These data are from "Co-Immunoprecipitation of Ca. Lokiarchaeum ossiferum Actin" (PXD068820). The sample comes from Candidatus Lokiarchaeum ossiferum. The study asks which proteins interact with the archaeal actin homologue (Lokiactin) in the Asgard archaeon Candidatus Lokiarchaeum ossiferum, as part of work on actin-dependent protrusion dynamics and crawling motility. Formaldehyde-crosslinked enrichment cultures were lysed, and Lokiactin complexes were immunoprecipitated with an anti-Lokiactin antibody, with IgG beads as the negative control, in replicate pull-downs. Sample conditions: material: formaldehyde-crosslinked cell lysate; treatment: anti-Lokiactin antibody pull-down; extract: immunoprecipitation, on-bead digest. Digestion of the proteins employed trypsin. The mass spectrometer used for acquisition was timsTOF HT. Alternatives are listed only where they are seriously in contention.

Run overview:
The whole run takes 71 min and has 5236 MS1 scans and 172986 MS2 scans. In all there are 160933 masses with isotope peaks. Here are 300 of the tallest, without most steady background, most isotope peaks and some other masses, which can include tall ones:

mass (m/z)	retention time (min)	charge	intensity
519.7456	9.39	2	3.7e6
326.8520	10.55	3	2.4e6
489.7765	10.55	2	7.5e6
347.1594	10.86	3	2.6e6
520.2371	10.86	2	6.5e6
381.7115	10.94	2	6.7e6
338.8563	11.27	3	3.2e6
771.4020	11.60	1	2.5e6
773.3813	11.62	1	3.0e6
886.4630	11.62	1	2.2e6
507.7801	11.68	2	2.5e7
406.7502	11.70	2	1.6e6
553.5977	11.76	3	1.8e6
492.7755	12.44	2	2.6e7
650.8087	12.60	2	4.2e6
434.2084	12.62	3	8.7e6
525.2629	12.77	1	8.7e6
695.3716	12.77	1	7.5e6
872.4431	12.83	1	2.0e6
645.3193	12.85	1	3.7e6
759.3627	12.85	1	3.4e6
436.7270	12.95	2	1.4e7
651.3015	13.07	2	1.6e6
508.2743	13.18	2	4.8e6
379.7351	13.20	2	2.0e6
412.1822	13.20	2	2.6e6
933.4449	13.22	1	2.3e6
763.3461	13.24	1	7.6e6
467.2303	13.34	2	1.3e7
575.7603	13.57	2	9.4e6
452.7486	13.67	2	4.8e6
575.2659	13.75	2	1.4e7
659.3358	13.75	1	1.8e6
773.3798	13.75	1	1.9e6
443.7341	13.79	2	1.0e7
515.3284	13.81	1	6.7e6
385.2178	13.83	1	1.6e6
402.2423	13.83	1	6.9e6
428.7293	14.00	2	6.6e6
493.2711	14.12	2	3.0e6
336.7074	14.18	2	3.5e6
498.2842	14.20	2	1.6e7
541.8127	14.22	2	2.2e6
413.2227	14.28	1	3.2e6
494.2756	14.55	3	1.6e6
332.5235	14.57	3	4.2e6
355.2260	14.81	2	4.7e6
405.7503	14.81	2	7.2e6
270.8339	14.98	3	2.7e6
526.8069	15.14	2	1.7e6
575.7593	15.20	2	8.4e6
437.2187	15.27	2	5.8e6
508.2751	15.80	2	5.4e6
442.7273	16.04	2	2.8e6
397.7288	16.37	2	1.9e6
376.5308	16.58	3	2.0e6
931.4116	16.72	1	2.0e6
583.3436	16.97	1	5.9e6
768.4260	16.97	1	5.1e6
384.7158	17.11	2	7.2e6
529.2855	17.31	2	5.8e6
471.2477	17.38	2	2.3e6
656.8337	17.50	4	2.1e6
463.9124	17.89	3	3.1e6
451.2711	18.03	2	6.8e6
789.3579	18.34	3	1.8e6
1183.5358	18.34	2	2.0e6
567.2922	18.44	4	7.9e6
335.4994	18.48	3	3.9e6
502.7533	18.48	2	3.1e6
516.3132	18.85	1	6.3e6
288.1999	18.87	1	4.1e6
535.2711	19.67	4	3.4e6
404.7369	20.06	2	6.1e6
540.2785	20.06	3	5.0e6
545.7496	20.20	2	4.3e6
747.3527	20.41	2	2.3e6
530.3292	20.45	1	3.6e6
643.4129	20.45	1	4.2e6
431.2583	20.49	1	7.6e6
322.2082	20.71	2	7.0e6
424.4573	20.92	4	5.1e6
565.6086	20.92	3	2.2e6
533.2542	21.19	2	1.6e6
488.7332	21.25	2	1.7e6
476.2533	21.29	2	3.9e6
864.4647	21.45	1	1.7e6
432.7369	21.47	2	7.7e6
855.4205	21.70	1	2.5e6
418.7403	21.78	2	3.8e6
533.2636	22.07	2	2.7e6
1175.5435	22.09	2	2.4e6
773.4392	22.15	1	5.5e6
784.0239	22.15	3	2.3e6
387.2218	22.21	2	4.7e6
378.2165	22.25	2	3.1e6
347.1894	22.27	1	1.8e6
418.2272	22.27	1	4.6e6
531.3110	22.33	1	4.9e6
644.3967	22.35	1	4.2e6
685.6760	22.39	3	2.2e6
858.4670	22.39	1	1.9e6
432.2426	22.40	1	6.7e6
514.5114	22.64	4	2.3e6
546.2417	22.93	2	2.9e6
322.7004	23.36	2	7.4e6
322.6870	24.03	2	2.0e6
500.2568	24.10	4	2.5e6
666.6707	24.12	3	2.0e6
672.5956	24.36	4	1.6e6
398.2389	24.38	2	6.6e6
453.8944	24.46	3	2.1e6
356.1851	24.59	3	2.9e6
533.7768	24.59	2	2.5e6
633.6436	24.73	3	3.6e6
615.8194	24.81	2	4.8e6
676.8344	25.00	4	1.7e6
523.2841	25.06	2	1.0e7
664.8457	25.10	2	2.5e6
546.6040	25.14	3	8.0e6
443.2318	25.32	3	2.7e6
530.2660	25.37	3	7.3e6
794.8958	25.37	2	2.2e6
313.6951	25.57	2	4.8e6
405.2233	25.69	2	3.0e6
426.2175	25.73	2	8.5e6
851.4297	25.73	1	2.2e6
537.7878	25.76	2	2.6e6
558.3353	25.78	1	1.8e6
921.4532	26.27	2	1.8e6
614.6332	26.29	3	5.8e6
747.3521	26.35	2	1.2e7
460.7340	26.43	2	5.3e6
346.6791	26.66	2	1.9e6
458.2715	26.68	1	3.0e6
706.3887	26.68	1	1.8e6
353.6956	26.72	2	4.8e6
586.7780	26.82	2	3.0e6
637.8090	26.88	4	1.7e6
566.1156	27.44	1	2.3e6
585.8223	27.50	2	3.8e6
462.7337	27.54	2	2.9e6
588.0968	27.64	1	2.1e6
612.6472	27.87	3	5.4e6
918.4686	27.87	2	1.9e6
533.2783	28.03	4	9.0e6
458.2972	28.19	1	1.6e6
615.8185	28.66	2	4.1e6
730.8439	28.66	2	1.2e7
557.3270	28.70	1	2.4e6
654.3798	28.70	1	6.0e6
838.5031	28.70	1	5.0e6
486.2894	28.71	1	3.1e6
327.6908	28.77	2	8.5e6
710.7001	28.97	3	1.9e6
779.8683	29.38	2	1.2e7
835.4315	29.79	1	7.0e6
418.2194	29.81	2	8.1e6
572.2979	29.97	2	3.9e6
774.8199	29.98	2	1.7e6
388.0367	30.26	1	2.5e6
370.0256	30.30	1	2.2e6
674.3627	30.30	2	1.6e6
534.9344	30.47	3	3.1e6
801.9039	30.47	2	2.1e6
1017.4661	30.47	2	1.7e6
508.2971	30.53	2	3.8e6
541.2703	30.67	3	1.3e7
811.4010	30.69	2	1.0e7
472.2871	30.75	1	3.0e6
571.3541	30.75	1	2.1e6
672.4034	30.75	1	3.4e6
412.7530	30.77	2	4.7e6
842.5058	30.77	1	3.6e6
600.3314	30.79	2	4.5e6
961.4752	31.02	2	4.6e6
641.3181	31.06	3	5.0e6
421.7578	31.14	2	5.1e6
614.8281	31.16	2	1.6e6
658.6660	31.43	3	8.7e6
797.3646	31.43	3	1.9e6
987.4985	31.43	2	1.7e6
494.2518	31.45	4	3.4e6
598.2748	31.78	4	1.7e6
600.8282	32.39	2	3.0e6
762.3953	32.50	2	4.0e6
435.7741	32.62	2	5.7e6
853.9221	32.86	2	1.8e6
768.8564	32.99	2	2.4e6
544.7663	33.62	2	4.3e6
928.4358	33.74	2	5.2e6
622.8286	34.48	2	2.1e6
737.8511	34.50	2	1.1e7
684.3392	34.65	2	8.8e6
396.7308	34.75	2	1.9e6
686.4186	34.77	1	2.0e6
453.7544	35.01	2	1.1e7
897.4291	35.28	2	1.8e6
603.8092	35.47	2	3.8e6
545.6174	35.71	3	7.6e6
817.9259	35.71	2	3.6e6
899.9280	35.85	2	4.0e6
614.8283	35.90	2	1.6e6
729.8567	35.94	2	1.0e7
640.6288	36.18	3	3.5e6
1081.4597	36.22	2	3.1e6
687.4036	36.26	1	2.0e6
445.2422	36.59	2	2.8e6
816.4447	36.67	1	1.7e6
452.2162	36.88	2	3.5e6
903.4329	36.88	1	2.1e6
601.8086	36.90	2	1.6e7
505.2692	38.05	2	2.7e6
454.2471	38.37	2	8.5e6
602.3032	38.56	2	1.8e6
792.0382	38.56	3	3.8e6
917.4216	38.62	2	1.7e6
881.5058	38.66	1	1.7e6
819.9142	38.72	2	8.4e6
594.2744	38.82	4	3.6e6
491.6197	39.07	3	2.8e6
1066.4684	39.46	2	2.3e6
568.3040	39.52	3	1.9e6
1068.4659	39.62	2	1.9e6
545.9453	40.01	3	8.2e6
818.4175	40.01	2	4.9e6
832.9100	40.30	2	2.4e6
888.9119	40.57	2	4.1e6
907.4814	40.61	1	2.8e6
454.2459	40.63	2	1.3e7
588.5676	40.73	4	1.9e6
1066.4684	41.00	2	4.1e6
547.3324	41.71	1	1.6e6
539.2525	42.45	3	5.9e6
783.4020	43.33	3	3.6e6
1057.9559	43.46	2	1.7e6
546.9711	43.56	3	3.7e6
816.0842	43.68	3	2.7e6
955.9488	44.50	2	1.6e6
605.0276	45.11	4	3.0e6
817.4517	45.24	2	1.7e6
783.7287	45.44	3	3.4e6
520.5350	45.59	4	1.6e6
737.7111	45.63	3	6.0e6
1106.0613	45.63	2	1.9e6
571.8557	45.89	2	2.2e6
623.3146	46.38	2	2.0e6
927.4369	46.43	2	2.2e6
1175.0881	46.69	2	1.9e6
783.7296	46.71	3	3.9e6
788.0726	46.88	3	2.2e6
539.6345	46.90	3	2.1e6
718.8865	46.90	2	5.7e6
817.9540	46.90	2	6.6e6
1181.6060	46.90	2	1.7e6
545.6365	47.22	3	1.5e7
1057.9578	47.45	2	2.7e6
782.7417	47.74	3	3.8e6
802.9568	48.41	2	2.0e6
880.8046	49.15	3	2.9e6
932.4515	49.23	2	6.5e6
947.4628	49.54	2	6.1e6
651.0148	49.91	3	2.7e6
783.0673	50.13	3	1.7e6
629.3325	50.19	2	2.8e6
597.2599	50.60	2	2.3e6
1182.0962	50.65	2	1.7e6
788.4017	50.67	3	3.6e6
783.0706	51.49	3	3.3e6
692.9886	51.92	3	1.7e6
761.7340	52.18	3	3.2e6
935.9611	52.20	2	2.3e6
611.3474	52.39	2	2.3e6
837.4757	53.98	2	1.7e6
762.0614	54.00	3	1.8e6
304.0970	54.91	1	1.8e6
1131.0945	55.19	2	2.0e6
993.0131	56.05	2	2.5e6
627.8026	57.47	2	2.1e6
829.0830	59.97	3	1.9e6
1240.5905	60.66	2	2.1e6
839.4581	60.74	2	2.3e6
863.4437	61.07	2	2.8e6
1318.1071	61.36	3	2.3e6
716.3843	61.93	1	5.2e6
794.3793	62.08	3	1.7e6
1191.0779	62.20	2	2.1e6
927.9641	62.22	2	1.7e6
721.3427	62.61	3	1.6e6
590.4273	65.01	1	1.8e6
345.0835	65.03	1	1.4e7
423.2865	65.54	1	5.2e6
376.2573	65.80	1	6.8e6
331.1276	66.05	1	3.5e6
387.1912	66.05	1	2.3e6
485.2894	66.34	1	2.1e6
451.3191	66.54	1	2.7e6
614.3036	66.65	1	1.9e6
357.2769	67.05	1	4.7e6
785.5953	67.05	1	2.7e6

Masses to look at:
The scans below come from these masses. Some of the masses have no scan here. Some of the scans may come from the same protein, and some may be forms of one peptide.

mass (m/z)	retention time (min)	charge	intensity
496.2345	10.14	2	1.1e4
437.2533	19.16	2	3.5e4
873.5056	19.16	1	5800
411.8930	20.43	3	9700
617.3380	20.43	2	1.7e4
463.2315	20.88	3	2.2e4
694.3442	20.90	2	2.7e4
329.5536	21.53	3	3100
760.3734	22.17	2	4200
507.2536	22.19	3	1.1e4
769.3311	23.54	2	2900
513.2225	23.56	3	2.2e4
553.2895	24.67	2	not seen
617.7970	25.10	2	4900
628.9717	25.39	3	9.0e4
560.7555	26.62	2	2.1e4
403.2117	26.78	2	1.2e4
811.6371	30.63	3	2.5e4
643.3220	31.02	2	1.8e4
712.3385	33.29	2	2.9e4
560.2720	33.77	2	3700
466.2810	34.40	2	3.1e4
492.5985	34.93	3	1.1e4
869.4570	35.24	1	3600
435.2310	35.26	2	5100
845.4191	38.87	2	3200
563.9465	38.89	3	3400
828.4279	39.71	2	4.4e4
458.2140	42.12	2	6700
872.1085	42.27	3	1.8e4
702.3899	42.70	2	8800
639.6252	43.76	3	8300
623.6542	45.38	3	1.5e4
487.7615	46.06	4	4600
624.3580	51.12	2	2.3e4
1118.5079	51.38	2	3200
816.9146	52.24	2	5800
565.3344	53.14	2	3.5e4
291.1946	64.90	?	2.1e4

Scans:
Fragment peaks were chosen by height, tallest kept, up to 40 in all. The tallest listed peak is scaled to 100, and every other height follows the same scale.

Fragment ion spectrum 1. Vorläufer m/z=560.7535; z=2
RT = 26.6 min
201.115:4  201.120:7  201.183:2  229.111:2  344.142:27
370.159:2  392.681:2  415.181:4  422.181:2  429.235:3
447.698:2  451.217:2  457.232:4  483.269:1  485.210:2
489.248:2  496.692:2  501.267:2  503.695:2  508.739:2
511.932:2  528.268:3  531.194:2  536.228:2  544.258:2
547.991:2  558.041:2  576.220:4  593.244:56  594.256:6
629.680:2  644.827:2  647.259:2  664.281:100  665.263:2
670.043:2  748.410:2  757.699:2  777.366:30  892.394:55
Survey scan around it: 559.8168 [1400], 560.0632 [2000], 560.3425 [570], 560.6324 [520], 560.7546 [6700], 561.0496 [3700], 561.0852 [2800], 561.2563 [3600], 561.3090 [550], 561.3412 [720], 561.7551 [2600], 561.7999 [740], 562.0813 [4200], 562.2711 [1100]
Leading candidate: DIDIAGNC(cam)SR (0.99)
Source protein: Formate dehydrogenase subunit beta (NEF87_000179, A0ABY6HMU2)
Assignments:
- 201.120: a2
- 344.142: b3
- 422.181: y3
- 429.235: a4
- 457.232: b4
- 528.268: b5
- 536.228: y4
- 576.220: y5-NH3
- 593.244: y5
- 647.259: y6-NH3
- 664.281: y6
- 777.366: y7
- 892.394: y8

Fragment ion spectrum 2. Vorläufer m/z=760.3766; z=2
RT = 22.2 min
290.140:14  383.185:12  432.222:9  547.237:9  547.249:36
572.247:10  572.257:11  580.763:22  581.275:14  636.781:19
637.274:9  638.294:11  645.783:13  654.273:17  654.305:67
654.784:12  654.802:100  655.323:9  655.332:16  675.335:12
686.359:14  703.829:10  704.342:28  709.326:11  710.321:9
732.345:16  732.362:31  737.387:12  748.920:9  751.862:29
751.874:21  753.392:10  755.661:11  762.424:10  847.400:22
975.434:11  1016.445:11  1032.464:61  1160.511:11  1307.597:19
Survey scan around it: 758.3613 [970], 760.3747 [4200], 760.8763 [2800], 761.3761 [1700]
Leading candidate: IVFQGENGKQEDR (0.99)
Source protein: Thiol:disulfide interchange protein DsbD (NEF87_001335, A0ABY6HNR5)
Assignments:
- 290.140: y2
- 432.222: VFQG internal
- 547.249: y4
- 572.257: y10-NH3²⁺
- 580.763: y10²⁺
- 645.783: y11-NH3²⁺
- 654.305: y11²⁺
- 654.802: y11²⁺ 13C
- 675.335: y5
- 703.829: y12²⁺
- 732.362: y6
- 751.862: parent-NH3²⁺
- 975.434: y8
- 1032.464: y9
- 1160.511: y10
- 1307.597: y11

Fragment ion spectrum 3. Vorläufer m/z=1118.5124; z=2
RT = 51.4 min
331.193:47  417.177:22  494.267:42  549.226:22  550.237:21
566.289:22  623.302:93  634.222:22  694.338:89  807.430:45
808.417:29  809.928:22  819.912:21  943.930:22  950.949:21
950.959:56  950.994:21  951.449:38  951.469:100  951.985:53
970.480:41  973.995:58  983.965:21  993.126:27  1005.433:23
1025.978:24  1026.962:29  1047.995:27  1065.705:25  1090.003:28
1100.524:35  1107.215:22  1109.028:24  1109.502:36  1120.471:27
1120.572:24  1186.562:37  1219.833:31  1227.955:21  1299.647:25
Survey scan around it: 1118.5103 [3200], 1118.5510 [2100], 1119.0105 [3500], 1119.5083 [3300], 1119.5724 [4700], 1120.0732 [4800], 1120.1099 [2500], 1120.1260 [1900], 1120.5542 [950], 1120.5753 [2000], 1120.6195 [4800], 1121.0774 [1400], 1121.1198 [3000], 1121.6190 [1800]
Leading candidate: NATFDDDGTLSEYLAEYPSK (0.99)
Source protein: Uncharacterized protein (NEF87_000083, A0ABY6HJW5)
Assignments:
- 331.193: y3
- 417.177: b4-NH3
- 494.267: y4
- 549.226: b5
- 623.302: y5
- 694.338: y6
- 807.430: y7
- 970.480: y8
- 1025.978: y18²⁺
- 1109.502: parent-H2O²⁺
- 1186.562: y10
- 1299.647: y11

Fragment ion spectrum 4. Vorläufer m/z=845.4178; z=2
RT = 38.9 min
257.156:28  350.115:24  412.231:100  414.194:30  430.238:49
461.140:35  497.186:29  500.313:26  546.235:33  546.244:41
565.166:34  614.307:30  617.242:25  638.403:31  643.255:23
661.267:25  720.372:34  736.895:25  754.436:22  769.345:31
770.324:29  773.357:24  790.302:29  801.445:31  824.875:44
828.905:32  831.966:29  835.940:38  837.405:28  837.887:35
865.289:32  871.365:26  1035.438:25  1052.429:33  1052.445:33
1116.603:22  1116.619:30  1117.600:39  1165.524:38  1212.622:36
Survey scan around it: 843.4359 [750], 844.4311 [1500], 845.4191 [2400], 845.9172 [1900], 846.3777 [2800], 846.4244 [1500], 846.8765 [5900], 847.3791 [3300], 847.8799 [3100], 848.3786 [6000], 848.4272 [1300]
Leading candidate: C(cam)GDQLSEVYLIHQK (0.99)
Source protein: Vitamin B12 import ATP-binding protein BtuD (NEF87_000726, A0ABY6HLQ3)
Assignments:
- 412.231: y3
- 461.140: b4
- 638.403: y5
- 643.255: b6-H2O
- 661.267: b6
- 736.895: y12²⁺
- 790.302: b7
- 871.365: b8-H2O
- 1052.429: b9
- 1116.603: y9
- 1165.524: b10

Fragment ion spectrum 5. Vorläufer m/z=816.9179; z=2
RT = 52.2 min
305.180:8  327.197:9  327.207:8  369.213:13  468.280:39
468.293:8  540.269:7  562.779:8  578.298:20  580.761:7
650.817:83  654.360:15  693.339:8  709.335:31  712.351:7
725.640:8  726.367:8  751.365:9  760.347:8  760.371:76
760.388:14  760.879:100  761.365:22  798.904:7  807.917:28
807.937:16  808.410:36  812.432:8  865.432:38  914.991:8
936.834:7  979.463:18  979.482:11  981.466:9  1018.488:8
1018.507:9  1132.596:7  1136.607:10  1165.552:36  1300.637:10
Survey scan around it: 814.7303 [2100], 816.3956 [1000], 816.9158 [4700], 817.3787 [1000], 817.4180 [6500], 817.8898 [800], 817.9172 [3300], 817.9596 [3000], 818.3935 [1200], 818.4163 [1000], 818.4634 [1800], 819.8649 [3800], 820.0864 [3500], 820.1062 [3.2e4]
Leading candidate: IPTGVWNGVMC(cam)IGTK (0.99)
Source protein: dTDP-4-dehydrorhamnose 3,5-epimerase (NEF87_004329, A0ABY6I012)
Assignments:
- 305.180: y3
- 369.213: b4
- 468.280: b5
- 578.298: y5
- 654.360: b6
- 709.335: y6
- 751.365: b7-NH3
- 760.371: y14²⁺
- 760.879: y14²⁺ 13C
- 807.917: parent-H2O²⁺
- 808.410: y7
- 865.432: y8
- 979.463: y9
- 1165.552: y10

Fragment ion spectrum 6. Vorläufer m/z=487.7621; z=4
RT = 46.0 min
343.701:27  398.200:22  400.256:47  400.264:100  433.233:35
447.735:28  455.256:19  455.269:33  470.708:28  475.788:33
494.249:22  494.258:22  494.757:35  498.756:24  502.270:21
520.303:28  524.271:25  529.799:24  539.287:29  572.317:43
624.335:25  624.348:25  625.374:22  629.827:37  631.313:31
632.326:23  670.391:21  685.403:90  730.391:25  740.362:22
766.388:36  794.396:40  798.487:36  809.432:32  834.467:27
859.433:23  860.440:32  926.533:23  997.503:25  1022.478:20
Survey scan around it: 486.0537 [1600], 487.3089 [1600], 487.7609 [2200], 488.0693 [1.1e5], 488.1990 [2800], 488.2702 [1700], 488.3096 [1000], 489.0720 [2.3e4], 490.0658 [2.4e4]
Leading candidate: YFRPTEVEQLLGDPRK (0.90)
Source protein: GDP-mannose 4,6-dehydratase (gmd, A0ABY6HZN3)
Assignments:
- 400.264: y3
- 455.256: y8-NH3²⁺
- 572.317: y5
- 632.326: b10²⁺
- 685.403: y6
- 766.388: b13-NH3²⁺
- 794.396: b6
- 798.487: y7
- 926.533: y8
- 1022.478: b8

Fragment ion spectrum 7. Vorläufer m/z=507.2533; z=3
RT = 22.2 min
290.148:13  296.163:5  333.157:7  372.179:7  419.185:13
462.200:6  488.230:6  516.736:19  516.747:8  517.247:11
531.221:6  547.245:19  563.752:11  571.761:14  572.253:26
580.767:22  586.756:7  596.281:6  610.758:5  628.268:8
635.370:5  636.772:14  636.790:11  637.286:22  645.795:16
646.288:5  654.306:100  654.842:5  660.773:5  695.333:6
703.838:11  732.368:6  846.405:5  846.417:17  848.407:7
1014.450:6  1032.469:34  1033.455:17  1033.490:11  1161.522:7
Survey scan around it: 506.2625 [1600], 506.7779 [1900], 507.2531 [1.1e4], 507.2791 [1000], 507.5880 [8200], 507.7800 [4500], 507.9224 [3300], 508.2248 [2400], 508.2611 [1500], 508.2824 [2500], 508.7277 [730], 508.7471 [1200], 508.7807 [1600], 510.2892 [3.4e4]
The same neutral mass as scan 2, at another charge and at about the same time. Recurring here: scan 2's y2, y4, y6, y9, y10²⁺, y11²⁺ and y12²⁺.
Leading candidate: IVFQGENGKQEDR (0.99)
Source protein: Thiol:disulfide interchange protein DsbD (NEF87_001335, A0ABY6HNR5)
Assignments:
- 290.148: y2
- 333.157: FQG internal
- 419.185: y3
- 462.200: FQGE internal
- 488.230: y8²⁺
- 516.736: y9²⁺
- 547.245: y4
- 571.761: y10-H2O²⁺
- 572.253: y10-NH3²⁺
- 580.767: y10²⁺
- 645.795: y11-NH3²⁺
- 654.306: y11²⁺
- 695.333: y12-NH3²⁺
- 703.838: y12²⁺
- 732.368: y6
- 846.405: y7
- 1014.450: y9-H2O
- 1032.469: y9

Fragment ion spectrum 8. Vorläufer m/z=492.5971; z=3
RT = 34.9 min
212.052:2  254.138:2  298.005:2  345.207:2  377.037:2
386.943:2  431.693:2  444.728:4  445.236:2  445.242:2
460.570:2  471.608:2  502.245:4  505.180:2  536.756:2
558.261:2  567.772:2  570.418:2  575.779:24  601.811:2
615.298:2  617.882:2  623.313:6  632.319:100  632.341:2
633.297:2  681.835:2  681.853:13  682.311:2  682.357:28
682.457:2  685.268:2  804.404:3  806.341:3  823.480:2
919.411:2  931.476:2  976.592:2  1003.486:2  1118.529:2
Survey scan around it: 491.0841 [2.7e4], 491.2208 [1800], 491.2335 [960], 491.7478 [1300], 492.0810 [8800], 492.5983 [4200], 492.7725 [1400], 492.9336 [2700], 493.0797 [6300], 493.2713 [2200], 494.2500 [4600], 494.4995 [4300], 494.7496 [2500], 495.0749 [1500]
Leading candidate: LVLFDGRENSPTK (0.99)
Source protein: dTDP-4-dehydrorhamnose 3,5-epimerase (NEF87_004329, A0ABY6I012)
Assignments:
- 345.207: y3
- 444.728: y8²⁺
- 502.245: y9²⁺
- 575.779: y10²⁺
- 623.313: y11-H2O²⁺
- 632.319: y11²⁺
- 681.853: y12²⁺
- 1003.486: y9

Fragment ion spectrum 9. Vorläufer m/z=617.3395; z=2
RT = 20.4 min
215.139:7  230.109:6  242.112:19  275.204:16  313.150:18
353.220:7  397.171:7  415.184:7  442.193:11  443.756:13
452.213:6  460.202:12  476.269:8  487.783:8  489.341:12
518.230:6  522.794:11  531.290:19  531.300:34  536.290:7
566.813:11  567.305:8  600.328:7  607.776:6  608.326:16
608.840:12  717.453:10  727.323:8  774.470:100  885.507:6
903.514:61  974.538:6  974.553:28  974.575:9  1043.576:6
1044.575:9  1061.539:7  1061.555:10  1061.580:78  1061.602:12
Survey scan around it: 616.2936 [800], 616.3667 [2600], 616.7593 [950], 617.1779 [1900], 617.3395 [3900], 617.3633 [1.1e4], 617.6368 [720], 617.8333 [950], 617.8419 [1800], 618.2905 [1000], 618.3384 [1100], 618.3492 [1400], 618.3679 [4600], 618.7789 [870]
Leading candidate: TASAEGVETLKK (0.99)
Source protein: Vitamin B12 import ATP-binding protein BtuD (NEF87_000726, A0ABY6HLQ3)
Assignments:
- 215.139: TL internal
- 242.112: b3-H2O
- 275.204: y2
- 313.150: b4-H2O
- 415.184: EGVE internal
- 442.193: b5-H2O
- 443.756: y8-NH3²⁺
- 460.202: b5
- 487.783: y9²⁺
- 489.341: y4
- 531.300: y10²⁺
- 566.813: y11²⁺
- 608.326: parent-H2O²⁺
- 717.453: y6
- 727.323: b8-H2O
- 774.470: y7
- 885.507: y8-H2O
- 903.514: y8
- 974.553: y9
- 1043.576: y10-H2O
- 1044.575: y10-NH3
- 1061.580: y10

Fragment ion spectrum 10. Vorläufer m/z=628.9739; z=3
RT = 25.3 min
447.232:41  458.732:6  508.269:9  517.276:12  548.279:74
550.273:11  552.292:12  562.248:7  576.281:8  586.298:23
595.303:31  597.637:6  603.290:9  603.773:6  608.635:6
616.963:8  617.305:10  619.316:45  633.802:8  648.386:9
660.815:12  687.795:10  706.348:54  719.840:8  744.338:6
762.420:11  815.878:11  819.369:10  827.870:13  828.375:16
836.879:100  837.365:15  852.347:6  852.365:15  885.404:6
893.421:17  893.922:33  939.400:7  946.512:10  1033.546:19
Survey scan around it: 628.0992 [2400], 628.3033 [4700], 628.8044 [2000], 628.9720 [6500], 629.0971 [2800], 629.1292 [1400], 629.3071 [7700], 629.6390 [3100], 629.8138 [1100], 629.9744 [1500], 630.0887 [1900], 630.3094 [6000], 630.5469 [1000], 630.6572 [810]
Leading candidate: VLGQLHGGPSSC(cam)SGTGTNR (0.75)
Assignments:
- 447.232: y4
- 508.269: b11-H2O²⁺
- 517.276: b11²⁺
- 548.279: y5
- 562.248: y11²⁺
- 648.386: b6
- 687.795: y14²⁺
- 719.840: b15²⁺
- 744.338: y15²⁺
- 762.420: b8
- 827.870: y17-H2O²⁺
- 828.375: y17-H2O²⁺ 13C
- 836.879: y17²⁺
- 852.365: y8
- 893.421: y18²⁺
- 893.922: y18²⁺ 13C
- 939.400: y9
- 946.512: b10
- 1033.546: b11

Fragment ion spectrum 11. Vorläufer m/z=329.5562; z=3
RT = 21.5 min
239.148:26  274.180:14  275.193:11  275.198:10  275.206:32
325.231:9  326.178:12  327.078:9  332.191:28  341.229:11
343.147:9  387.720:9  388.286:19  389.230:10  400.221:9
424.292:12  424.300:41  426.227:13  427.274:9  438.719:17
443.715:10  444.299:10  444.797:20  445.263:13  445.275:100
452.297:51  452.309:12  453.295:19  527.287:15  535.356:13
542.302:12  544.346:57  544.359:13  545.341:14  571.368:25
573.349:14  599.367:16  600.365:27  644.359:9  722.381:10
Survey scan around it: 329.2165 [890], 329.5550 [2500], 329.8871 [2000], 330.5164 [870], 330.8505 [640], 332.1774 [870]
Leading candidate: VRPVFIKK (0.95)
Source protein: Small ribosomal subunit protein eS17 (rps17e, A0ABY6HSC8)
Assignments:
- 239.148: b2-NH3
- 275.206: y2
- 325.231: a3
- 388.286: y3
- 424.300: a4
- 444.299: y7²⁺
- 452.297: b4
- 535.356: y4
- 571.368: a5
- 599.367: b5

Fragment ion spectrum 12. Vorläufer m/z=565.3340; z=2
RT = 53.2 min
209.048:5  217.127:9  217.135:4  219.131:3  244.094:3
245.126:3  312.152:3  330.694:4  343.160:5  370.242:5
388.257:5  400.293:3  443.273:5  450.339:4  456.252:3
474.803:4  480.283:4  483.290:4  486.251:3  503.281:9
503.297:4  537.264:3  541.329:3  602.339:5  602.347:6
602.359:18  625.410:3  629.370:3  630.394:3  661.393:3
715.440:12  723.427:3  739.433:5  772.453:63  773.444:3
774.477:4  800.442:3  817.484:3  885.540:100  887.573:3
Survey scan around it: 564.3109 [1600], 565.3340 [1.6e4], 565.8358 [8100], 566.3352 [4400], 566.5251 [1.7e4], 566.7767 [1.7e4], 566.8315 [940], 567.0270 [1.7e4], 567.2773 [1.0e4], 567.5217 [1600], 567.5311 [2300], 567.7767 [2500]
Leading candidate: MILGLVDQLK (0.99)
Source protein: Thiol:disulfide interchange protein DsbD (NEF87_001335, A0ABY6HNR5)
Assignments:
- 217.135: a2
- 244.094: DQ internal
- 343.160: VDQ internal
- 370.242: y3-H2O
- 388.257: y3
- 443.273: y8²⁺
- 486.251: y4-NH3
- 503.281: y4
- 602.347: y5
- 715.440: y6
- 772.453: y7
- 885.540: y8

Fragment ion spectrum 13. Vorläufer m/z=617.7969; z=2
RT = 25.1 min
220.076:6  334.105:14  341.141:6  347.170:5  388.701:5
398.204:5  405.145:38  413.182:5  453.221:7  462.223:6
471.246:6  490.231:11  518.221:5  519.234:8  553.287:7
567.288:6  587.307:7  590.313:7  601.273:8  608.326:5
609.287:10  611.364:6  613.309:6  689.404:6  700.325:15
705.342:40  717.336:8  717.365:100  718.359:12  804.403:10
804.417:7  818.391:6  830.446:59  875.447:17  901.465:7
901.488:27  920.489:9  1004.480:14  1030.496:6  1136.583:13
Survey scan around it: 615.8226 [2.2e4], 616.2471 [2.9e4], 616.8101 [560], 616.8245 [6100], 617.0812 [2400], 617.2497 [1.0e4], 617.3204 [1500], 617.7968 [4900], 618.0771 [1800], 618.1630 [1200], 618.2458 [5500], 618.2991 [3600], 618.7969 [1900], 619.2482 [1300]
Leading candidate: SDMAIVQNNSR (0.90)
Source protein: GDP-mannose 4,6-dehydratase (gmd, A0ABY6HZN3)
Assignments:
- 334.105: b3
- 405.145: b4
- 490.231: y4
- 518.221: b5
- 601.273: y5-NH3
- 609.287: parent-NH3²⁺
- 700.325: y6-NH3
- 717.365: y6
- 830.446: y7
- 901.488: y8

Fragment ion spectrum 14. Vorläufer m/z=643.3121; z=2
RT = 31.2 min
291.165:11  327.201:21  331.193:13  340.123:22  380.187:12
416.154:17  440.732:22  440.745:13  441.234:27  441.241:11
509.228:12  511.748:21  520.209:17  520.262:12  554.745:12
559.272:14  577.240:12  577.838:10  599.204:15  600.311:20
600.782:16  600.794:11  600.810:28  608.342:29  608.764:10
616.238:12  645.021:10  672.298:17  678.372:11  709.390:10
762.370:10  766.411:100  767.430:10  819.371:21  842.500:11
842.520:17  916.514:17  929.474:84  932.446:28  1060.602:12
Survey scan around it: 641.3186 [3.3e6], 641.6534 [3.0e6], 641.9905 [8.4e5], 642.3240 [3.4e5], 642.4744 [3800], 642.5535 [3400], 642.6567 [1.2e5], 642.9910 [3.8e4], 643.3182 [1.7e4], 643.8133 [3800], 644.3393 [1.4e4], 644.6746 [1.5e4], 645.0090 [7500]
Leading candidate: NNQYGTSNFIK (0.90)
Source protein: Bifunctional protein GlmU (NEF87_004029, A0ABY6HZ72)
Assignments:
- 340.123: b3-NH3
- 520.262: y9-H2O²⁺
- 577.240: b5
- 608.342: y5
- 709.390: y6
- 766.411: y7
- 929.474: y8

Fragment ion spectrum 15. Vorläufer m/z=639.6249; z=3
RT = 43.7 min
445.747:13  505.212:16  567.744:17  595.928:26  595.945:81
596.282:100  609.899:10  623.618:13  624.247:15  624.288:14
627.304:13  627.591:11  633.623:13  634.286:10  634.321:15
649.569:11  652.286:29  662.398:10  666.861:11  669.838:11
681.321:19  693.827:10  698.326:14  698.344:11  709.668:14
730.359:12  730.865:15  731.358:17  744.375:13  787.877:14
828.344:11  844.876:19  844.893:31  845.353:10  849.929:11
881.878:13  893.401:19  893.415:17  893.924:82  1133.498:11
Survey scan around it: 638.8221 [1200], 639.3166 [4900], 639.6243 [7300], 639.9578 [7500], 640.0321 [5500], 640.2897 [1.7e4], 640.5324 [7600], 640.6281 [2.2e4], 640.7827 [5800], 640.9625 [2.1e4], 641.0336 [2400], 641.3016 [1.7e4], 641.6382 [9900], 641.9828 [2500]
Leading candidate: MPNDVQVAC(cam)HLFNEDK (0.90)
Source protein: Vitamin B12 import ATP-binding protein BtuD (NEF87_000726, A0ABY6HLQ3)
Assignments:
- 567.744: b10-H2O²⁺
- 595.945: y15³⁺
- 596.282: y15³⁺ 13C
- 624.288: b11-H2O²⁺
- 633.623: parent-H2O³⁺
- 634.286: y5-H2O
- 652.286: y5
- 698.326: b12-NH3²⁺
- 730.359: y12²⁺
- 730.865: y12²⁺ 13C
- 787.877: y13²⁺
- 844.893: y14²⁺
- 893.415: y15²⁺
- 1133.498: y9

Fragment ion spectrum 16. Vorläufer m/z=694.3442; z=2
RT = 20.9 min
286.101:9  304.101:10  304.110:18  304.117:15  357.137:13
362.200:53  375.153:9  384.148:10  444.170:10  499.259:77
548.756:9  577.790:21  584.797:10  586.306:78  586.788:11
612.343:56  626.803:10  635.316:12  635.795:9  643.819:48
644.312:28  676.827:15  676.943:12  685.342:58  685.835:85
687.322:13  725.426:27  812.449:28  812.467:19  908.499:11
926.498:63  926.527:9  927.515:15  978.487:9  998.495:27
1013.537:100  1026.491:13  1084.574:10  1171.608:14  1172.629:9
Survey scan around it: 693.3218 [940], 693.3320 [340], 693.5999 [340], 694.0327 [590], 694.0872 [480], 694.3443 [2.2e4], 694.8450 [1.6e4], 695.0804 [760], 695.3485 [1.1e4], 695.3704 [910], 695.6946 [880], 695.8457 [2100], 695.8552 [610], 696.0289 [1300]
Leading candidate: TDSASNSILHSQK (0.99)
Source protein: Formate dehydrogenase subunit beta (NEF87_000179, A0ABY6HMU2)
Assignments:
- 286.101: b3-H2O
- 304.117: b3
- 357.137: b4-H2O
- 362.200: y3
- 375.153: b4
- 444.170: b5-H2O
- 499.259: y4
- 548.756: b11-NH3²⁺
- 577.790: y11-NH3²⁺
- 586.306: y11²⁺
- 612.343: y5
- 635.316: y12-NH3²⁺
- 643.819: y12²⁺
- 685.342: parent-H2O²⁺
- 685.835: parent-NH3²⁺
- 725.426: y6
- 812.467: y7
- 908.499: y8-H2O
- 926.498: y8
- 998.495: a10
- 1013.537: y9
- 1026.491: b10
- 1084.574: y10
- 1171.608: y11

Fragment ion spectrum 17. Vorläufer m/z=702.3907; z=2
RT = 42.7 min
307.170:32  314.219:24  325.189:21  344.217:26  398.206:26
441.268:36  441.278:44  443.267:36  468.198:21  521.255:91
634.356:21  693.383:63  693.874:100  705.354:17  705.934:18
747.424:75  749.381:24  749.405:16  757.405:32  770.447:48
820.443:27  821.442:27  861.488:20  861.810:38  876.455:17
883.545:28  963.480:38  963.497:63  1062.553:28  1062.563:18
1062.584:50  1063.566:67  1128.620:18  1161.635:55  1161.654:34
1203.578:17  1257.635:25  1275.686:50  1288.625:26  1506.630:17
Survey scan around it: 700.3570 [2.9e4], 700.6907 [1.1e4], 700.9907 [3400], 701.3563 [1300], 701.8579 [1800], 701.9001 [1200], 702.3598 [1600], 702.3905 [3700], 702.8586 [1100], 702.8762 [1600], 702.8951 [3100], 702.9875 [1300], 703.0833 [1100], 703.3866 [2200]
Leading candidate: KNVVSEILSGTEK (0.99)
Source protein: Formate dehydrogenase subunit beta (NEF87_000179, A0ABY6HMU2)
Assignments:
- 314.219: a3
- 325.189: b3-NH3
- 441.278: b4
- 521.255: y5
- 693.383: parent-H2O²⁺
- 693.874: parent-NH3²⁺
- 747.424: y7
- 770.447: b7
- 876.455: y8
- 963.497: y9
- 1062.563: y10
- 1128.620: b11
- 1161.635: y11
- 1275.686: y12

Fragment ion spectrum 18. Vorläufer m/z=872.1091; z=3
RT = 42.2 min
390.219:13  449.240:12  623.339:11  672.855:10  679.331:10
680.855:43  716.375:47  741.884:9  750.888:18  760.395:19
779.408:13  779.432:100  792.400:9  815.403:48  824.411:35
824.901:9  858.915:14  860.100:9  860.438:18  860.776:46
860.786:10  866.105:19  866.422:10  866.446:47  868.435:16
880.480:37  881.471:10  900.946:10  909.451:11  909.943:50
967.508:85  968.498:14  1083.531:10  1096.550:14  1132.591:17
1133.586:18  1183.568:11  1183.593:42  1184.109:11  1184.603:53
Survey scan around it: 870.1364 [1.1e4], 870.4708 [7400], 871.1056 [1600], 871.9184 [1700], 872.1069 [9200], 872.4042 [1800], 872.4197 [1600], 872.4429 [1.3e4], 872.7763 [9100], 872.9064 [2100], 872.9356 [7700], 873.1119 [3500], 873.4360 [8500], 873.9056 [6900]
Leading candidate: TFTVTEKPEVIDASESTPAVTTYK (0.40)
Assignments:
- 390.219: y7²⁺
- 449.240: b4
- 623.339: b11²⁺
- 679.331: b6
- 680.855: b12²⁺
- 716.375: b13²⁺
- 750.888: b14-H2O²⁺
- 779.432: y7
- 815.403: b15-H2O²⁺
- 824.411: b15²⁺
- 858.915: b16-H2O²⁺
- 866.105: parent-H2O³⁺
- 866.446: parent-H2O³⁺ 13C
- 880.480: y8
- 909.451: b17-H2O²⁺
- 909.943: b17-NH3²⁺
- 967.508: y9
- 968.498: y18²⁺
- 1096.550: y10
- 1132.591: b10
- 1133.586: b10 13C
- 1183.593: y11
- 1184.603: y11 13C

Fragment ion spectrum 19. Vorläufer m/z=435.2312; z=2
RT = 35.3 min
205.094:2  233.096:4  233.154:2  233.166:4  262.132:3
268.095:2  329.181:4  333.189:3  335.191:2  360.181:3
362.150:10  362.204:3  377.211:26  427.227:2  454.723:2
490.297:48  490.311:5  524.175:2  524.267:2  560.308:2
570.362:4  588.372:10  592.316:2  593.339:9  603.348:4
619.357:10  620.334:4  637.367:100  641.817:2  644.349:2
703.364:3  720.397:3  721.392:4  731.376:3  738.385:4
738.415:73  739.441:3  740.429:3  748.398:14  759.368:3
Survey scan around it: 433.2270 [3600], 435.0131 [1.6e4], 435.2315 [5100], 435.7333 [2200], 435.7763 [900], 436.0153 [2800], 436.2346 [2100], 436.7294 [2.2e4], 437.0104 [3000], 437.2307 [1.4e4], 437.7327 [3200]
Leading candidate: MTFLTTR (0.99)
Source protein: Formate dehydrogenase subunit beta (NEF87_000179, A0ABY6HMU2)
Assignments:
- 233.096: b2
- 362.150: b3-H2O
- 377.211: y3
- 490.297: y4
- 619.357: y5-H2O
- 620.334: y5-NH3
- 637.367: y5
- 720.397: y6-H2O
- 721.392: y6-NH3
- 738.415: y6

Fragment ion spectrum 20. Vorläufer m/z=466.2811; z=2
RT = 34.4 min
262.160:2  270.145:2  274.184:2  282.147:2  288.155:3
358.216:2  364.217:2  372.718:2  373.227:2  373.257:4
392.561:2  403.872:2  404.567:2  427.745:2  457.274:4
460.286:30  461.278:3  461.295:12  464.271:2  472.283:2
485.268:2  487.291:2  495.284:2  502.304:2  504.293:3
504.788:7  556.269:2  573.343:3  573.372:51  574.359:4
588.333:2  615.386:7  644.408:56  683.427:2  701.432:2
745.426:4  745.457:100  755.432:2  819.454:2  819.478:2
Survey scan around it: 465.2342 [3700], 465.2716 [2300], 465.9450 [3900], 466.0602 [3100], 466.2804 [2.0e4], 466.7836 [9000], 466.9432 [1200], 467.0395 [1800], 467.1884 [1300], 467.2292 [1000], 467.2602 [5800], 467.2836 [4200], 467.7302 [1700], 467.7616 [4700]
Leading candidate: SVTALSVVR (0.99)
Source protein: Vitamin B12 import ATP-binding protein BtuD (NEF87_000726, A0ABY6HLQ3)
Assignments:
- 270.145: b3-H2O
- 274.184: y2
- 288.155: b3
- 373.227: y7²⁺
- 373.257: y3
- 457.274: parent-H2O²⁺
- 460.286: y4
- 472.283: b5
- 573.372: y5
- 644.408: y6
- 745.457: y7

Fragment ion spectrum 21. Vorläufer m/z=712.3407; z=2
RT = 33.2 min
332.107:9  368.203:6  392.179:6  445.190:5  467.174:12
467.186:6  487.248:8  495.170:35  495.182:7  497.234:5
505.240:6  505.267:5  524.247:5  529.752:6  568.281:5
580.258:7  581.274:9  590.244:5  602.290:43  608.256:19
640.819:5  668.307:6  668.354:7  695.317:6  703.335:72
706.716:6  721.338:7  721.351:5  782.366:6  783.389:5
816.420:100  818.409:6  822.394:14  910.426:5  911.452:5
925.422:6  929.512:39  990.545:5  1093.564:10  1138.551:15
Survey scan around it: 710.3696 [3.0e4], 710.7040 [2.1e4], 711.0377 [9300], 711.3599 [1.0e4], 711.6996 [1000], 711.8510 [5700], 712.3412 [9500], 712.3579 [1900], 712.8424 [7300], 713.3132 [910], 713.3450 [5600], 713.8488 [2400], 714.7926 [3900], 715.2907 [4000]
Leading candidate: SEDYIITPQSDR (0.99)
Source protein: Formate dehydrogenase subunit beta (NEF87_000179, A0ABY6HMU2)
Assignments:
- 332.107: b3
- 392.179: DYI internal
- 467.174: a4
- 495.170: b4
- 505.240: y4
- 505.267: DYII internal
- 580.258: a5
- 590.244: b5-H2O
- 602.290: y5
- 608.256: b5
- 703.335: y6
- 721.338: b6
- 816.420: y7
- 822.394: b7
- 929.512: y8

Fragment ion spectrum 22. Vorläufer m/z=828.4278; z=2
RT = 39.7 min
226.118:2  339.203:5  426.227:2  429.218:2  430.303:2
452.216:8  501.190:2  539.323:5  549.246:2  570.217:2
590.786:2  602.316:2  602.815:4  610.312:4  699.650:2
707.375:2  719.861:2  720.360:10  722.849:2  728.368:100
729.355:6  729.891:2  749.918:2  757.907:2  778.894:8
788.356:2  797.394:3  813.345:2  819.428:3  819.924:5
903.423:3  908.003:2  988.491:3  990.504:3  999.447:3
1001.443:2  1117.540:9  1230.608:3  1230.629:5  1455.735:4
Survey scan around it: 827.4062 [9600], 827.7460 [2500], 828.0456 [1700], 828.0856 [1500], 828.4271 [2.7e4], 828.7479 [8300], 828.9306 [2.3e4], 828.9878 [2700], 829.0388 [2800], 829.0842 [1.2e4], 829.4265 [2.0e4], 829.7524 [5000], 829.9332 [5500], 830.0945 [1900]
Leading candidate: VTPQLENDDDVALVK (0.90)
Source protein: Thiol:disulfide interchange protein DsbD (NEF87_001335, A0ABY6HNR5)
Assignments:
- 226.118: PQ internal
- 339.203: PQL internal
- 426.227: b4
- 429.218: y8-NH3²⁺
- 430.303: y4
- 539.323: b5
- 719.861: y13-NH3²⁺
- 728.368: y13²⁺
- 778.894: y14²⁺
- 819.428: parent-H2O²⁺
- 819.924: parent-NH3²⁺
- 988.491: y9
- 1117.540: y10
- 1230.629: y11
- 1455.735: y13

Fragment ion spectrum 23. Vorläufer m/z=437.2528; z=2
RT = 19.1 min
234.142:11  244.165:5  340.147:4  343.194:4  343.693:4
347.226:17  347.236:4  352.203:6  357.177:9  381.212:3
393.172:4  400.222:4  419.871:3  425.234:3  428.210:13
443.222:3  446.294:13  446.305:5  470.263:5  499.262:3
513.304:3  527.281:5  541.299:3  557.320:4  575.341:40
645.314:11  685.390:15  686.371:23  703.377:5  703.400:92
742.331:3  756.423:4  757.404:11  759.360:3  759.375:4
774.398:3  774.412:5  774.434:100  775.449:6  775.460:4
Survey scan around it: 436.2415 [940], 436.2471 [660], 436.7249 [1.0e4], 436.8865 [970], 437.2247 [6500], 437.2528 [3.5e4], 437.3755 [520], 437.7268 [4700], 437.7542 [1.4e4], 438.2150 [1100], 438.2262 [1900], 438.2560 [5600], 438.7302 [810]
Leading candidate: VAQEVISK (0.99)
Source protein: Formate dehydrogenase subunit beta (NEF87_000179, A0ABY6HMU2)
Assignments:
- 234.142: y2
- 343.194: y6-H2O²⁺
- 343.693: y6-NH3²⁺
- 347.226: y3
- 352.203: y6²⁺
- 357.177: QEV internal
- 428.210: b4
- 446.294: y4
- 470.263: QEVI internal
- 527.281: b5
- 557.320: y5-H2O
- 575.341: y5
- 685.390: y6-H2O
- 686.371: y6-NH3
- 703.400: y6
- 756.423: y7-H2O
- 757.404: y7-NH3
- 774.434: y7

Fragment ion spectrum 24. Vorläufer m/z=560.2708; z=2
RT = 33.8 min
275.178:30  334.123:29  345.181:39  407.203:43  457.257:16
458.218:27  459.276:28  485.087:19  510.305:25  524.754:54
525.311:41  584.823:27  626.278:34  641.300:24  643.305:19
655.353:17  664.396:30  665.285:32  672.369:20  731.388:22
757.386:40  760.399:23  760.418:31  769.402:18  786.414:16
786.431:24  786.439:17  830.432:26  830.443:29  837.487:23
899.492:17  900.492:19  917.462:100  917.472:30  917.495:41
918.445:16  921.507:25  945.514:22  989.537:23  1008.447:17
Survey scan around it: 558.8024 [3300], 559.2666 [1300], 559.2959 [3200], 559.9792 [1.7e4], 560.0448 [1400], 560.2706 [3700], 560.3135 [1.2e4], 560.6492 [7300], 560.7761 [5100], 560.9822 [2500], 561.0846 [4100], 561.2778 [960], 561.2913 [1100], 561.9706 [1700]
Leading candidate: AMMNFHIQK (0.95)
Source protein: Bifunctional protein GlmU (NEF87_004029, A0ABY6HZ72)
Assignments:
- 334.123: b3
- 524.754: y8²⁺
- 525.311: y4
- 655.353: y5-NH3
- 769.402: y6-NH3
- 786.414: y6
- 917.462: y7

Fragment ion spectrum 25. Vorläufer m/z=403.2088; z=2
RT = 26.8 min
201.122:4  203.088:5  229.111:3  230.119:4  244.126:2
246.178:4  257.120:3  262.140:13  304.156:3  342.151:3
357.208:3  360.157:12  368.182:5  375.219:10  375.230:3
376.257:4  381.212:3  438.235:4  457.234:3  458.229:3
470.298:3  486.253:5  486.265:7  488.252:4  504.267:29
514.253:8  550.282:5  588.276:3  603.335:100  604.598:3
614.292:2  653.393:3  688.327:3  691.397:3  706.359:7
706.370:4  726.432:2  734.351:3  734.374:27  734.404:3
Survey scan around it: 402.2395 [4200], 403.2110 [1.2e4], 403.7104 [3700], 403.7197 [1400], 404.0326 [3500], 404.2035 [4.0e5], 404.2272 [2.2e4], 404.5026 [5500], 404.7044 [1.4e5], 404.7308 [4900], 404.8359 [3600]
Leading candidate: AMVELDK (0.99)
Source protein: Formate dehydrogenase subunit beta (NEF87_000179, A0ABY6HMU2)
Assignments:
- 203.088: b2
- 244.126: y2-H2O
- 262.140: y2
- 342.151: MVE-H2O internal
- 357.208: y3-H2O
- 360.157: MVE internal
- 375.219: y3
- 486.253: y4-H2O
- 504.267: y4
- 603.335: y5
- 734.374: y6

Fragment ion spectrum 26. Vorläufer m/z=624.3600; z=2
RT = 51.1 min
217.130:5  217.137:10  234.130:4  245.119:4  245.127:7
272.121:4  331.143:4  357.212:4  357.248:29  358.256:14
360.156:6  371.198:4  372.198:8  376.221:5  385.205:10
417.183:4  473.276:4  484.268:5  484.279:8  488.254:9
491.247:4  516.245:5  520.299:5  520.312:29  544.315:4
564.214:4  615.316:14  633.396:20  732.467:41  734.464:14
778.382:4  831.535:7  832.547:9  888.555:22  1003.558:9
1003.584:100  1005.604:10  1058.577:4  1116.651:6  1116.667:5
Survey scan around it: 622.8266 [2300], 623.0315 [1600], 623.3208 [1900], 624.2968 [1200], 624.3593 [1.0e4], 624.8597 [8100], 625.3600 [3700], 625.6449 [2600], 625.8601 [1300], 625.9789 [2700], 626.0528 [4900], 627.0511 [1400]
Leading candidate: MIDGVVIYPLK (0.99)
Source protein: dTDP-4-dehydrorhamnose 3,5-epimerase (NEF87_004329, A0ABY6I012)
Assignments:
- 217.137: a2
- 357.248: y3
- 360.156: b3
- 376.221: VIY internal
- 385.205: IDGV internal
- 417.183: b4
- 473.276: VIYP internal
- 488.254: a5
- 516.245: b5
- 520.312: y4
- 615.316: b6
- 633.396: y5
- 732.467: y6
- 831.535: y7
- 888.555: y8
- 1003.584: y9
- 1116.667: y10

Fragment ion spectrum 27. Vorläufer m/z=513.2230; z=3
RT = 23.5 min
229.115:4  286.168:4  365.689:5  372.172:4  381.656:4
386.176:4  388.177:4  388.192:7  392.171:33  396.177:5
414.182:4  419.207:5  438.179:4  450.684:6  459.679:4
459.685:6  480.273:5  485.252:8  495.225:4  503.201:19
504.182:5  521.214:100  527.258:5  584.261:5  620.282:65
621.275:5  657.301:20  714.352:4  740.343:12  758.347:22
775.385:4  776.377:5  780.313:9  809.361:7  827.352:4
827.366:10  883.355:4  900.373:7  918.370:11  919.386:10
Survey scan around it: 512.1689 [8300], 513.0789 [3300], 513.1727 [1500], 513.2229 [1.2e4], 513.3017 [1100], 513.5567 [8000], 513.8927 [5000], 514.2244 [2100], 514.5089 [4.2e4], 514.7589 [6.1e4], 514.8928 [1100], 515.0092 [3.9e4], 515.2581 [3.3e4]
Leading candidate: FTHVGDTC(cam)VEC(cam)GR (0.99)
Source protein: Formate dehydrogenase subunit beta (NEF87_000179, A0ABY6HMU2)
Assignments:
- 381.656: y6-H2O²⁺
- 392.171: y3
- 450.684: b8-H2O²⁺
- 485.252: b4
- 503.201: y4-H2O
- 504.182: y4-NH3
- 521.214: y4
- 620.282: y5
- 657.301: b6
- 740.343: b7-H2O
- 758.347: b7
- 780.313: y6
- 900.373: b8-H2O
- 918.370: b8

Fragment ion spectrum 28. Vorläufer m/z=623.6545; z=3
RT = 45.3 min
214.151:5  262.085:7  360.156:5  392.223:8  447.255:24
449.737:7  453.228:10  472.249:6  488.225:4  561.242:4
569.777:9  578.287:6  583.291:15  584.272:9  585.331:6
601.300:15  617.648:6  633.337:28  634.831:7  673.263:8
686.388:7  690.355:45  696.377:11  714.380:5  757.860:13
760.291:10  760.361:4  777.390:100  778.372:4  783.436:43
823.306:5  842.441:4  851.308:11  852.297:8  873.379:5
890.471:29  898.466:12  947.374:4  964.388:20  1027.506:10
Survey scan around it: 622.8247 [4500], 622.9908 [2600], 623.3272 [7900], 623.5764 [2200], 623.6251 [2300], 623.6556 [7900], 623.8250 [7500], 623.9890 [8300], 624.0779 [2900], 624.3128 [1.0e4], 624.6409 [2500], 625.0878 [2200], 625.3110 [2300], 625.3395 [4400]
Leading candidate: QIIDMLQEDPTLTHSK (0.99)
Source protein: HTH asnC-type domain-containing protein (NEF87_001334, A0ABY6HR49)
Assignments:
- 214.151: a2
- 360.156: IDM internal
- 392.223: y7²⁺
- 449.737: y8²⁺
- 453.228: b4-NH3
- 472.249: y4
- 569.777: y10-NH3²⁺
- 578.287: y10²⁺
- 583.291: b5-H2O
- 584.272: b5-NH3
- 585.331: y5
- 601.300: b5
- 617.648: parent-H2O³⁺
- 634.831: y11²⁺
- 686.388: y6
- 696.377: b6-H2O
- 714.380: b6
- 757.860: y13²⁺
- 783.436: y7
- 842.441: b7
- 898.466: y8
- 1027.506: y9

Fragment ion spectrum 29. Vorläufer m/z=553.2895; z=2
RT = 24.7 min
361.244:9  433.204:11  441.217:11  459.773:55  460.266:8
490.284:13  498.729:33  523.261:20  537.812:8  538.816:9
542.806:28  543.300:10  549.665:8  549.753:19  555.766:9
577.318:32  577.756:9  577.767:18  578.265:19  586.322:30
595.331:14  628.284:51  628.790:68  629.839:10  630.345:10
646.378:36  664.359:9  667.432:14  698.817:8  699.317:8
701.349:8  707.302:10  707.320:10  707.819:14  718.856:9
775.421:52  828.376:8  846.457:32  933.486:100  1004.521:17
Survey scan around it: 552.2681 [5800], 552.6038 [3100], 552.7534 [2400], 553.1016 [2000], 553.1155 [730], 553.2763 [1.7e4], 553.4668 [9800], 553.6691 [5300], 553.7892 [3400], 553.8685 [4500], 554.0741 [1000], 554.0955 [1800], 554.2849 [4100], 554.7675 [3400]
Against scan 9, this peptide measures about 128.10 Da lighter. Moved by the same mass: that scan's y4 to 361.244 (y3 here), y7 to 646.378 (y6 here), y8 to 775.421 (y7 here), y9 to 846.457 (y8 here), y10 to 933.486 (y9 here).
Leading candidate: TASAEGVETLK (0.99)
Source protein: Vitamin B12 import ATP-binding protein BtuD (NEF87_000726, A0ABY6HLQ3)
Assignments:
- 361.244: y3
- 490.284: y4
- 646.378: y6
- 775.421: y7
- 828.376: b9-H2O
- 846.457: y8
- 933.486: y9
- 1004.521: y10

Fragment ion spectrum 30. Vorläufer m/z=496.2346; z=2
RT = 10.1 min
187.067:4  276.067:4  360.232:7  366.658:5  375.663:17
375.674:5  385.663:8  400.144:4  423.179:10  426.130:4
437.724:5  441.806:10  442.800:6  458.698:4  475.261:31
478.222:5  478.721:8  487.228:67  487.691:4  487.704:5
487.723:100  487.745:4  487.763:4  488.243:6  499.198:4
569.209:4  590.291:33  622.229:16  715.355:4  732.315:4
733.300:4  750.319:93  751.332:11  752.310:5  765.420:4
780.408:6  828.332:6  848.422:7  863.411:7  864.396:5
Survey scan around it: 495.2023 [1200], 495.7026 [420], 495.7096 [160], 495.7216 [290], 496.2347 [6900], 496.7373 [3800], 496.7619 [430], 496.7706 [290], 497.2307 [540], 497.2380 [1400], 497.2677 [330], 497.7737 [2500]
Leading candidate: QIC(cam)DDRGK (0.99)
Source protein: dTDP-4-dehydrorhamnose 3,5-epimerase (NEF87_004329, A0ABY6I012)
Assignments:
- 360.232: y3
- 366.658: y6-H2O²⁺
- 375.663: y6²⁺
- 385.663: b6-H2O²⁺
- 423.179: b7²⁺
- 475.261: y4
- 487.228: parent-H2O²⁺
- 487.723: parent-NH3²⁺
- 499.198: b4-H2O
- 590.291: y5
- 732.315: y6-H2O
- 733.300: y6-NH3
- 750.319: y6
- 828.332: b7-NH3
- 863.411: y7

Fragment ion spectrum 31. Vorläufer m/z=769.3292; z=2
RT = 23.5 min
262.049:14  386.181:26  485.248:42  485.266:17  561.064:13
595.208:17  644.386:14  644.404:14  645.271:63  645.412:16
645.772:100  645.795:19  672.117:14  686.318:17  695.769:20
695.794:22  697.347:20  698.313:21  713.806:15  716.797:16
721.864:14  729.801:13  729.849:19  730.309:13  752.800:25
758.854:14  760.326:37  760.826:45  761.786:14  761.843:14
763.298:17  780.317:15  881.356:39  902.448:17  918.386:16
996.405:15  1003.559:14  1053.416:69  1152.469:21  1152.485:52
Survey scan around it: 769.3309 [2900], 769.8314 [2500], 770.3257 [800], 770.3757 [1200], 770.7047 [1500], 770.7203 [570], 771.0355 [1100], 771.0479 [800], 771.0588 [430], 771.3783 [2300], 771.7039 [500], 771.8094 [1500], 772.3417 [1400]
Same neutral mass as scan 27, at another charge and at about the same time. Recurring here: scan 27's b4, b8 and y6.
Leading candidate: FTHVGDTC(cam)VEC(cam)GR (0.99)
Source protein: Formate dehydrogenase subunit beta (NEF87_000179, A0ABY6HMU2)
Assignments:
- 386.181: b3
- 485.248: b4
- 645.271: y11²⁺
- 695.794: y12²⁺
- 760.326: parent-H2O²⁺
- 760.826: parent-NH3²⁺
- 763.298: y6-NH3
- 780.317: y6
- 881.356: y7
- 918.386: b8
- 996.405: y8
- 1053.416: y9
- 1152.485: y10

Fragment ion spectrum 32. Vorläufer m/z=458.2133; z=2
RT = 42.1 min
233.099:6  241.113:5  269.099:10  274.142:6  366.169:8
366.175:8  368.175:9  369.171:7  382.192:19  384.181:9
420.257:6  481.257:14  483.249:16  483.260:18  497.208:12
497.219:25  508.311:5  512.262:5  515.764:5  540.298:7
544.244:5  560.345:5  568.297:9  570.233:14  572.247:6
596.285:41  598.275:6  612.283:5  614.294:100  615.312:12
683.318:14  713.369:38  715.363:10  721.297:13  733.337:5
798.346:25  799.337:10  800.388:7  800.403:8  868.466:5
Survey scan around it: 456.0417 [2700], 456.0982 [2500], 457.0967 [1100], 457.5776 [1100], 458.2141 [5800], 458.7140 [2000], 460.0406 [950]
Leading candidate: DSVMHLDV (0.99)
Source protein: Formate dehydrogenase subunit beta (NEF87_000179, A0ABY6HMU2)
Assignments:
- 274.142: a3
- 366.175: HLD internal
- 368.175: VMH internal
- 382.192: MHL internal
- 481.257: VMHL internal
- 483.260: y4
- 497.219: MHLD internal
- 570.233: b5
- 596.285: y5-H2O
- 614.294: y5
- 683.318: b6
- 713.369: y6
- 798.346: b7
- 800.403: y7

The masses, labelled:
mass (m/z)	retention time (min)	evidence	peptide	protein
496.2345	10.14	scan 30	QIC(cam)DDRGK	dTDP-4-dehydrorhamnose 3,5-epimerase (A0ABY6I012)
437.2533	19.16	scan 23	VAQEVISK	Formate dehydrogenase subunit beta (A0ABY6HMU2)
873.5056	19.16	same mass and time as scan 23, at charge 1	VAQEVISK	Formate dehydrogenase subunit beta (A0ABY6HMU2)
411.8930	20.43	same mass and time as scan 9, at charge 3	TASAEGVETLKK	Vitamin B12 import ATP-binding protein BtuD (A0ABY6HLQ3)
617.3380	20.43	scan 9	TASAEGVETLKK	Vitamin B12 import ATP-binding protein BtuD (A0ABY6HLQ3)
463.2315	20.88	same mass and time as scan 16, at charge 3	TDSASNSILHSQK	Formate dehydrogenase subunit beta (A0ABY6HMU2)
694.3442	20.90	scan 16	TDSASNSILHSQK	Formate dehydrogenase subunit beta (A0ABY6HMU2)
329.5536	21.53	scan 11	VRPVFIKK	rps17e
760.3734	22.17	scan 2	IVFQGENGKQEDR	Thiol:disulfide interchange protein DsbD (A0ABY6HNR5)
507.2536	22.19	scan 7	IVFQGENGKQEDR	Thiol:disulfide interchange protein DsbD (A0ABY6HNR5)
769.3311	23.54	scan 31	FTHVGDTC(cam)VEC(cam)GR	Formate dehydrogenase subunit beta (A0ABY6HMU2)
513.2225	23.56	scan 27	FTHVGDTC(cam)VEC(cam)GR	Formate dehydrogenase subunit beta (A0ABY6HMU2)
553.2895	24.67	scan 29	TASAEGVETLK	Vitamin B12 import ATP-binding protein BtuD (A0ABY6HLQ3)
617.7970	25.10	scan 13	SDMAIVQNNSR	gmd
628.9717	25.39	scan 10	VLGQLHGGPSSC(cam)SGTGTNR (uncertain)	-
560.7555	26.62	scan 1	DIDIAGNC(cam)SR	Formate dehydrogenase subunit beta (A0ABY6HMU2)
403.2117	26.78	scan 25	AMVELDK	Formate dehydrogenase subunit beta (A0ABY6HMU2)
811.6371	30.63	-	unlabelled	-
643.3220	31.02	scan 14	NNQYGTSNFIK	Bifunctional protein GlmU (A0ABY6HZ72)
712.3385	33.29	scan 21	SEDYIITPQSDR	Formate dehydrogenase subunit beta (A0ABY6HMU2)
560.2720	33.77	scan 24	AMMNFHIQK	Bifunctional protein GlmU (A0ABY6HZ72)
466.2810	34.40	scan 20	SVTALSVVR	Vitamin B12 import ATP-binding protein BtuD (A0ABY6HLQ3)
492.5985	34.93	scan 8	LVLFDGRENSPTK	dTDP-4-dehydrorhamnose 3,5-epimerase (A0ABY6I012)
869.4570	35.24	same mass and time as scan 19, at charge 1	MTFLTTR	Formate dehydrogenase subunit beta (A0ABY6HMU2)
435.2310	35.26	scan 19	MTFLTTR	Formate dehydrogenase subunit beta (A0ABY6HMU2)
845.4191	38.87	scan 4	C(cam)GDQLSEVYLIHQK	Vitamin B12 import ATP-binding protein BtuD (A0ABY6HLQ3)
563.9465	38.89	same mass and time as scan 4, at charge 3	C(cam)GDQLSEVYLIHQK	Vitamin B12 import ATP-binding protein BtuD (A0ABY6HLQ3)
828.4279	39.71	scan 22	VTPQLENDDDVALVK	Thiol:disulfide interchange protein DsbD (A0ABY6HNR5)
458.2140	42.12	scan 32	DSVMHLDV	Formate dehydrogenase subunit beta (A0ABY6HMU2)
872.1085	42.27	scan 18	TFTVTEKPEVIDASESTPAVTTYK (only a guess)	-
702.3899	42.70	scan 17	KNVVSEILSGTEK	Formate dehydrogenase subunit beta (A0ABY6HMU2)
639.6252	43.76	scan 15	MPNDVQVAC(cam)HLFNEDK	Vitamin B12 import ATP-binding protein BtuD (A0ABY6HLQ3)
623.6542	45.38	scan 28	QIIDMLQEDPTLTHSK	HTH asnC-type domain-containing protein (A0ABY6HR49)
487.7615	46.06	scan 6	YFRPTEVEQLLGDPRK	gmd
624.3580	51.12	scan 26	MIDGVVIYPLK	dTDP-4-dehydrorhamnose 3,5-epimerase (A0ABY6I012)
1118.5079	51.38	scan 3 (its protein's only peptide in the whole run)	NATFDDDGTLSEYLAEYPSK	Uncharacterized protein (A0ABY6HJW5) (rests on one peptide)
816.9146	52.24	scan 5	IPTGVWNGVMC(cam)IGTK	dTDP-4-dehydrorhamnose 3,5-epimerase (A0ABY6I012)
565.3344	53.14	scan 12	MILGLVDQLK	Thiol:disulfide interchange protein DsbD (A0ABY6HNR5)
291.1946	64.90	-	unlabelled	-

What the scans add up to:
- Scans 1, 16, 17, 19, 21, 23, 25, 27, 31 and 32: 9 peptides of Formate dehydrogenase subunit beta (NEF87_000179, A0ABY6HMU2). These scans cover residues 20-32, 65-77, 94-100, 166-175, 197-208, 234-241, 298-317 and 353-360 of its 360 residues.
- Scans 2, 7, 12 and 22: 3 peptides of Thiol:disulfide interchange protein DsbD (NEF87_001335, A0ABY6HNR5). These scans cover residues 43-57, 87-99 and 110-119 of its 152 residues.
- Scans 4, 9, 15, 20 and 29: 5 peptides of Vitamin B12 import ATP-binding protein BtuD (NEF87_000726, A0ABY6HLQ3). These scans cover residues 54-62, 115-128, 158-169 and 370-385 of its 404 residues.
- Scans 5, 8, 26 and 30: 4 peptides of dTDP-4-dehydrorhamnose 3,5-epimerase (NEF87_004329, A0ABY6I012). These scans cover residues 1-19, 69-81 and 99-113 of its 149 residues.
- Scans 6 and 13: 2 peptides of GDP-mannose 4,6-dehydratase (gmd, A0ABY6HZN3). These scans cover residues 304-319 and 343-353 of its 354 residues.
- Scans 14 and 24: 2 peptides of Bifunctional protein GlmU (NEF87_004029, A0ABY6HZ72). These scans cover residues 125-133 and 298-308 of its 390 residues.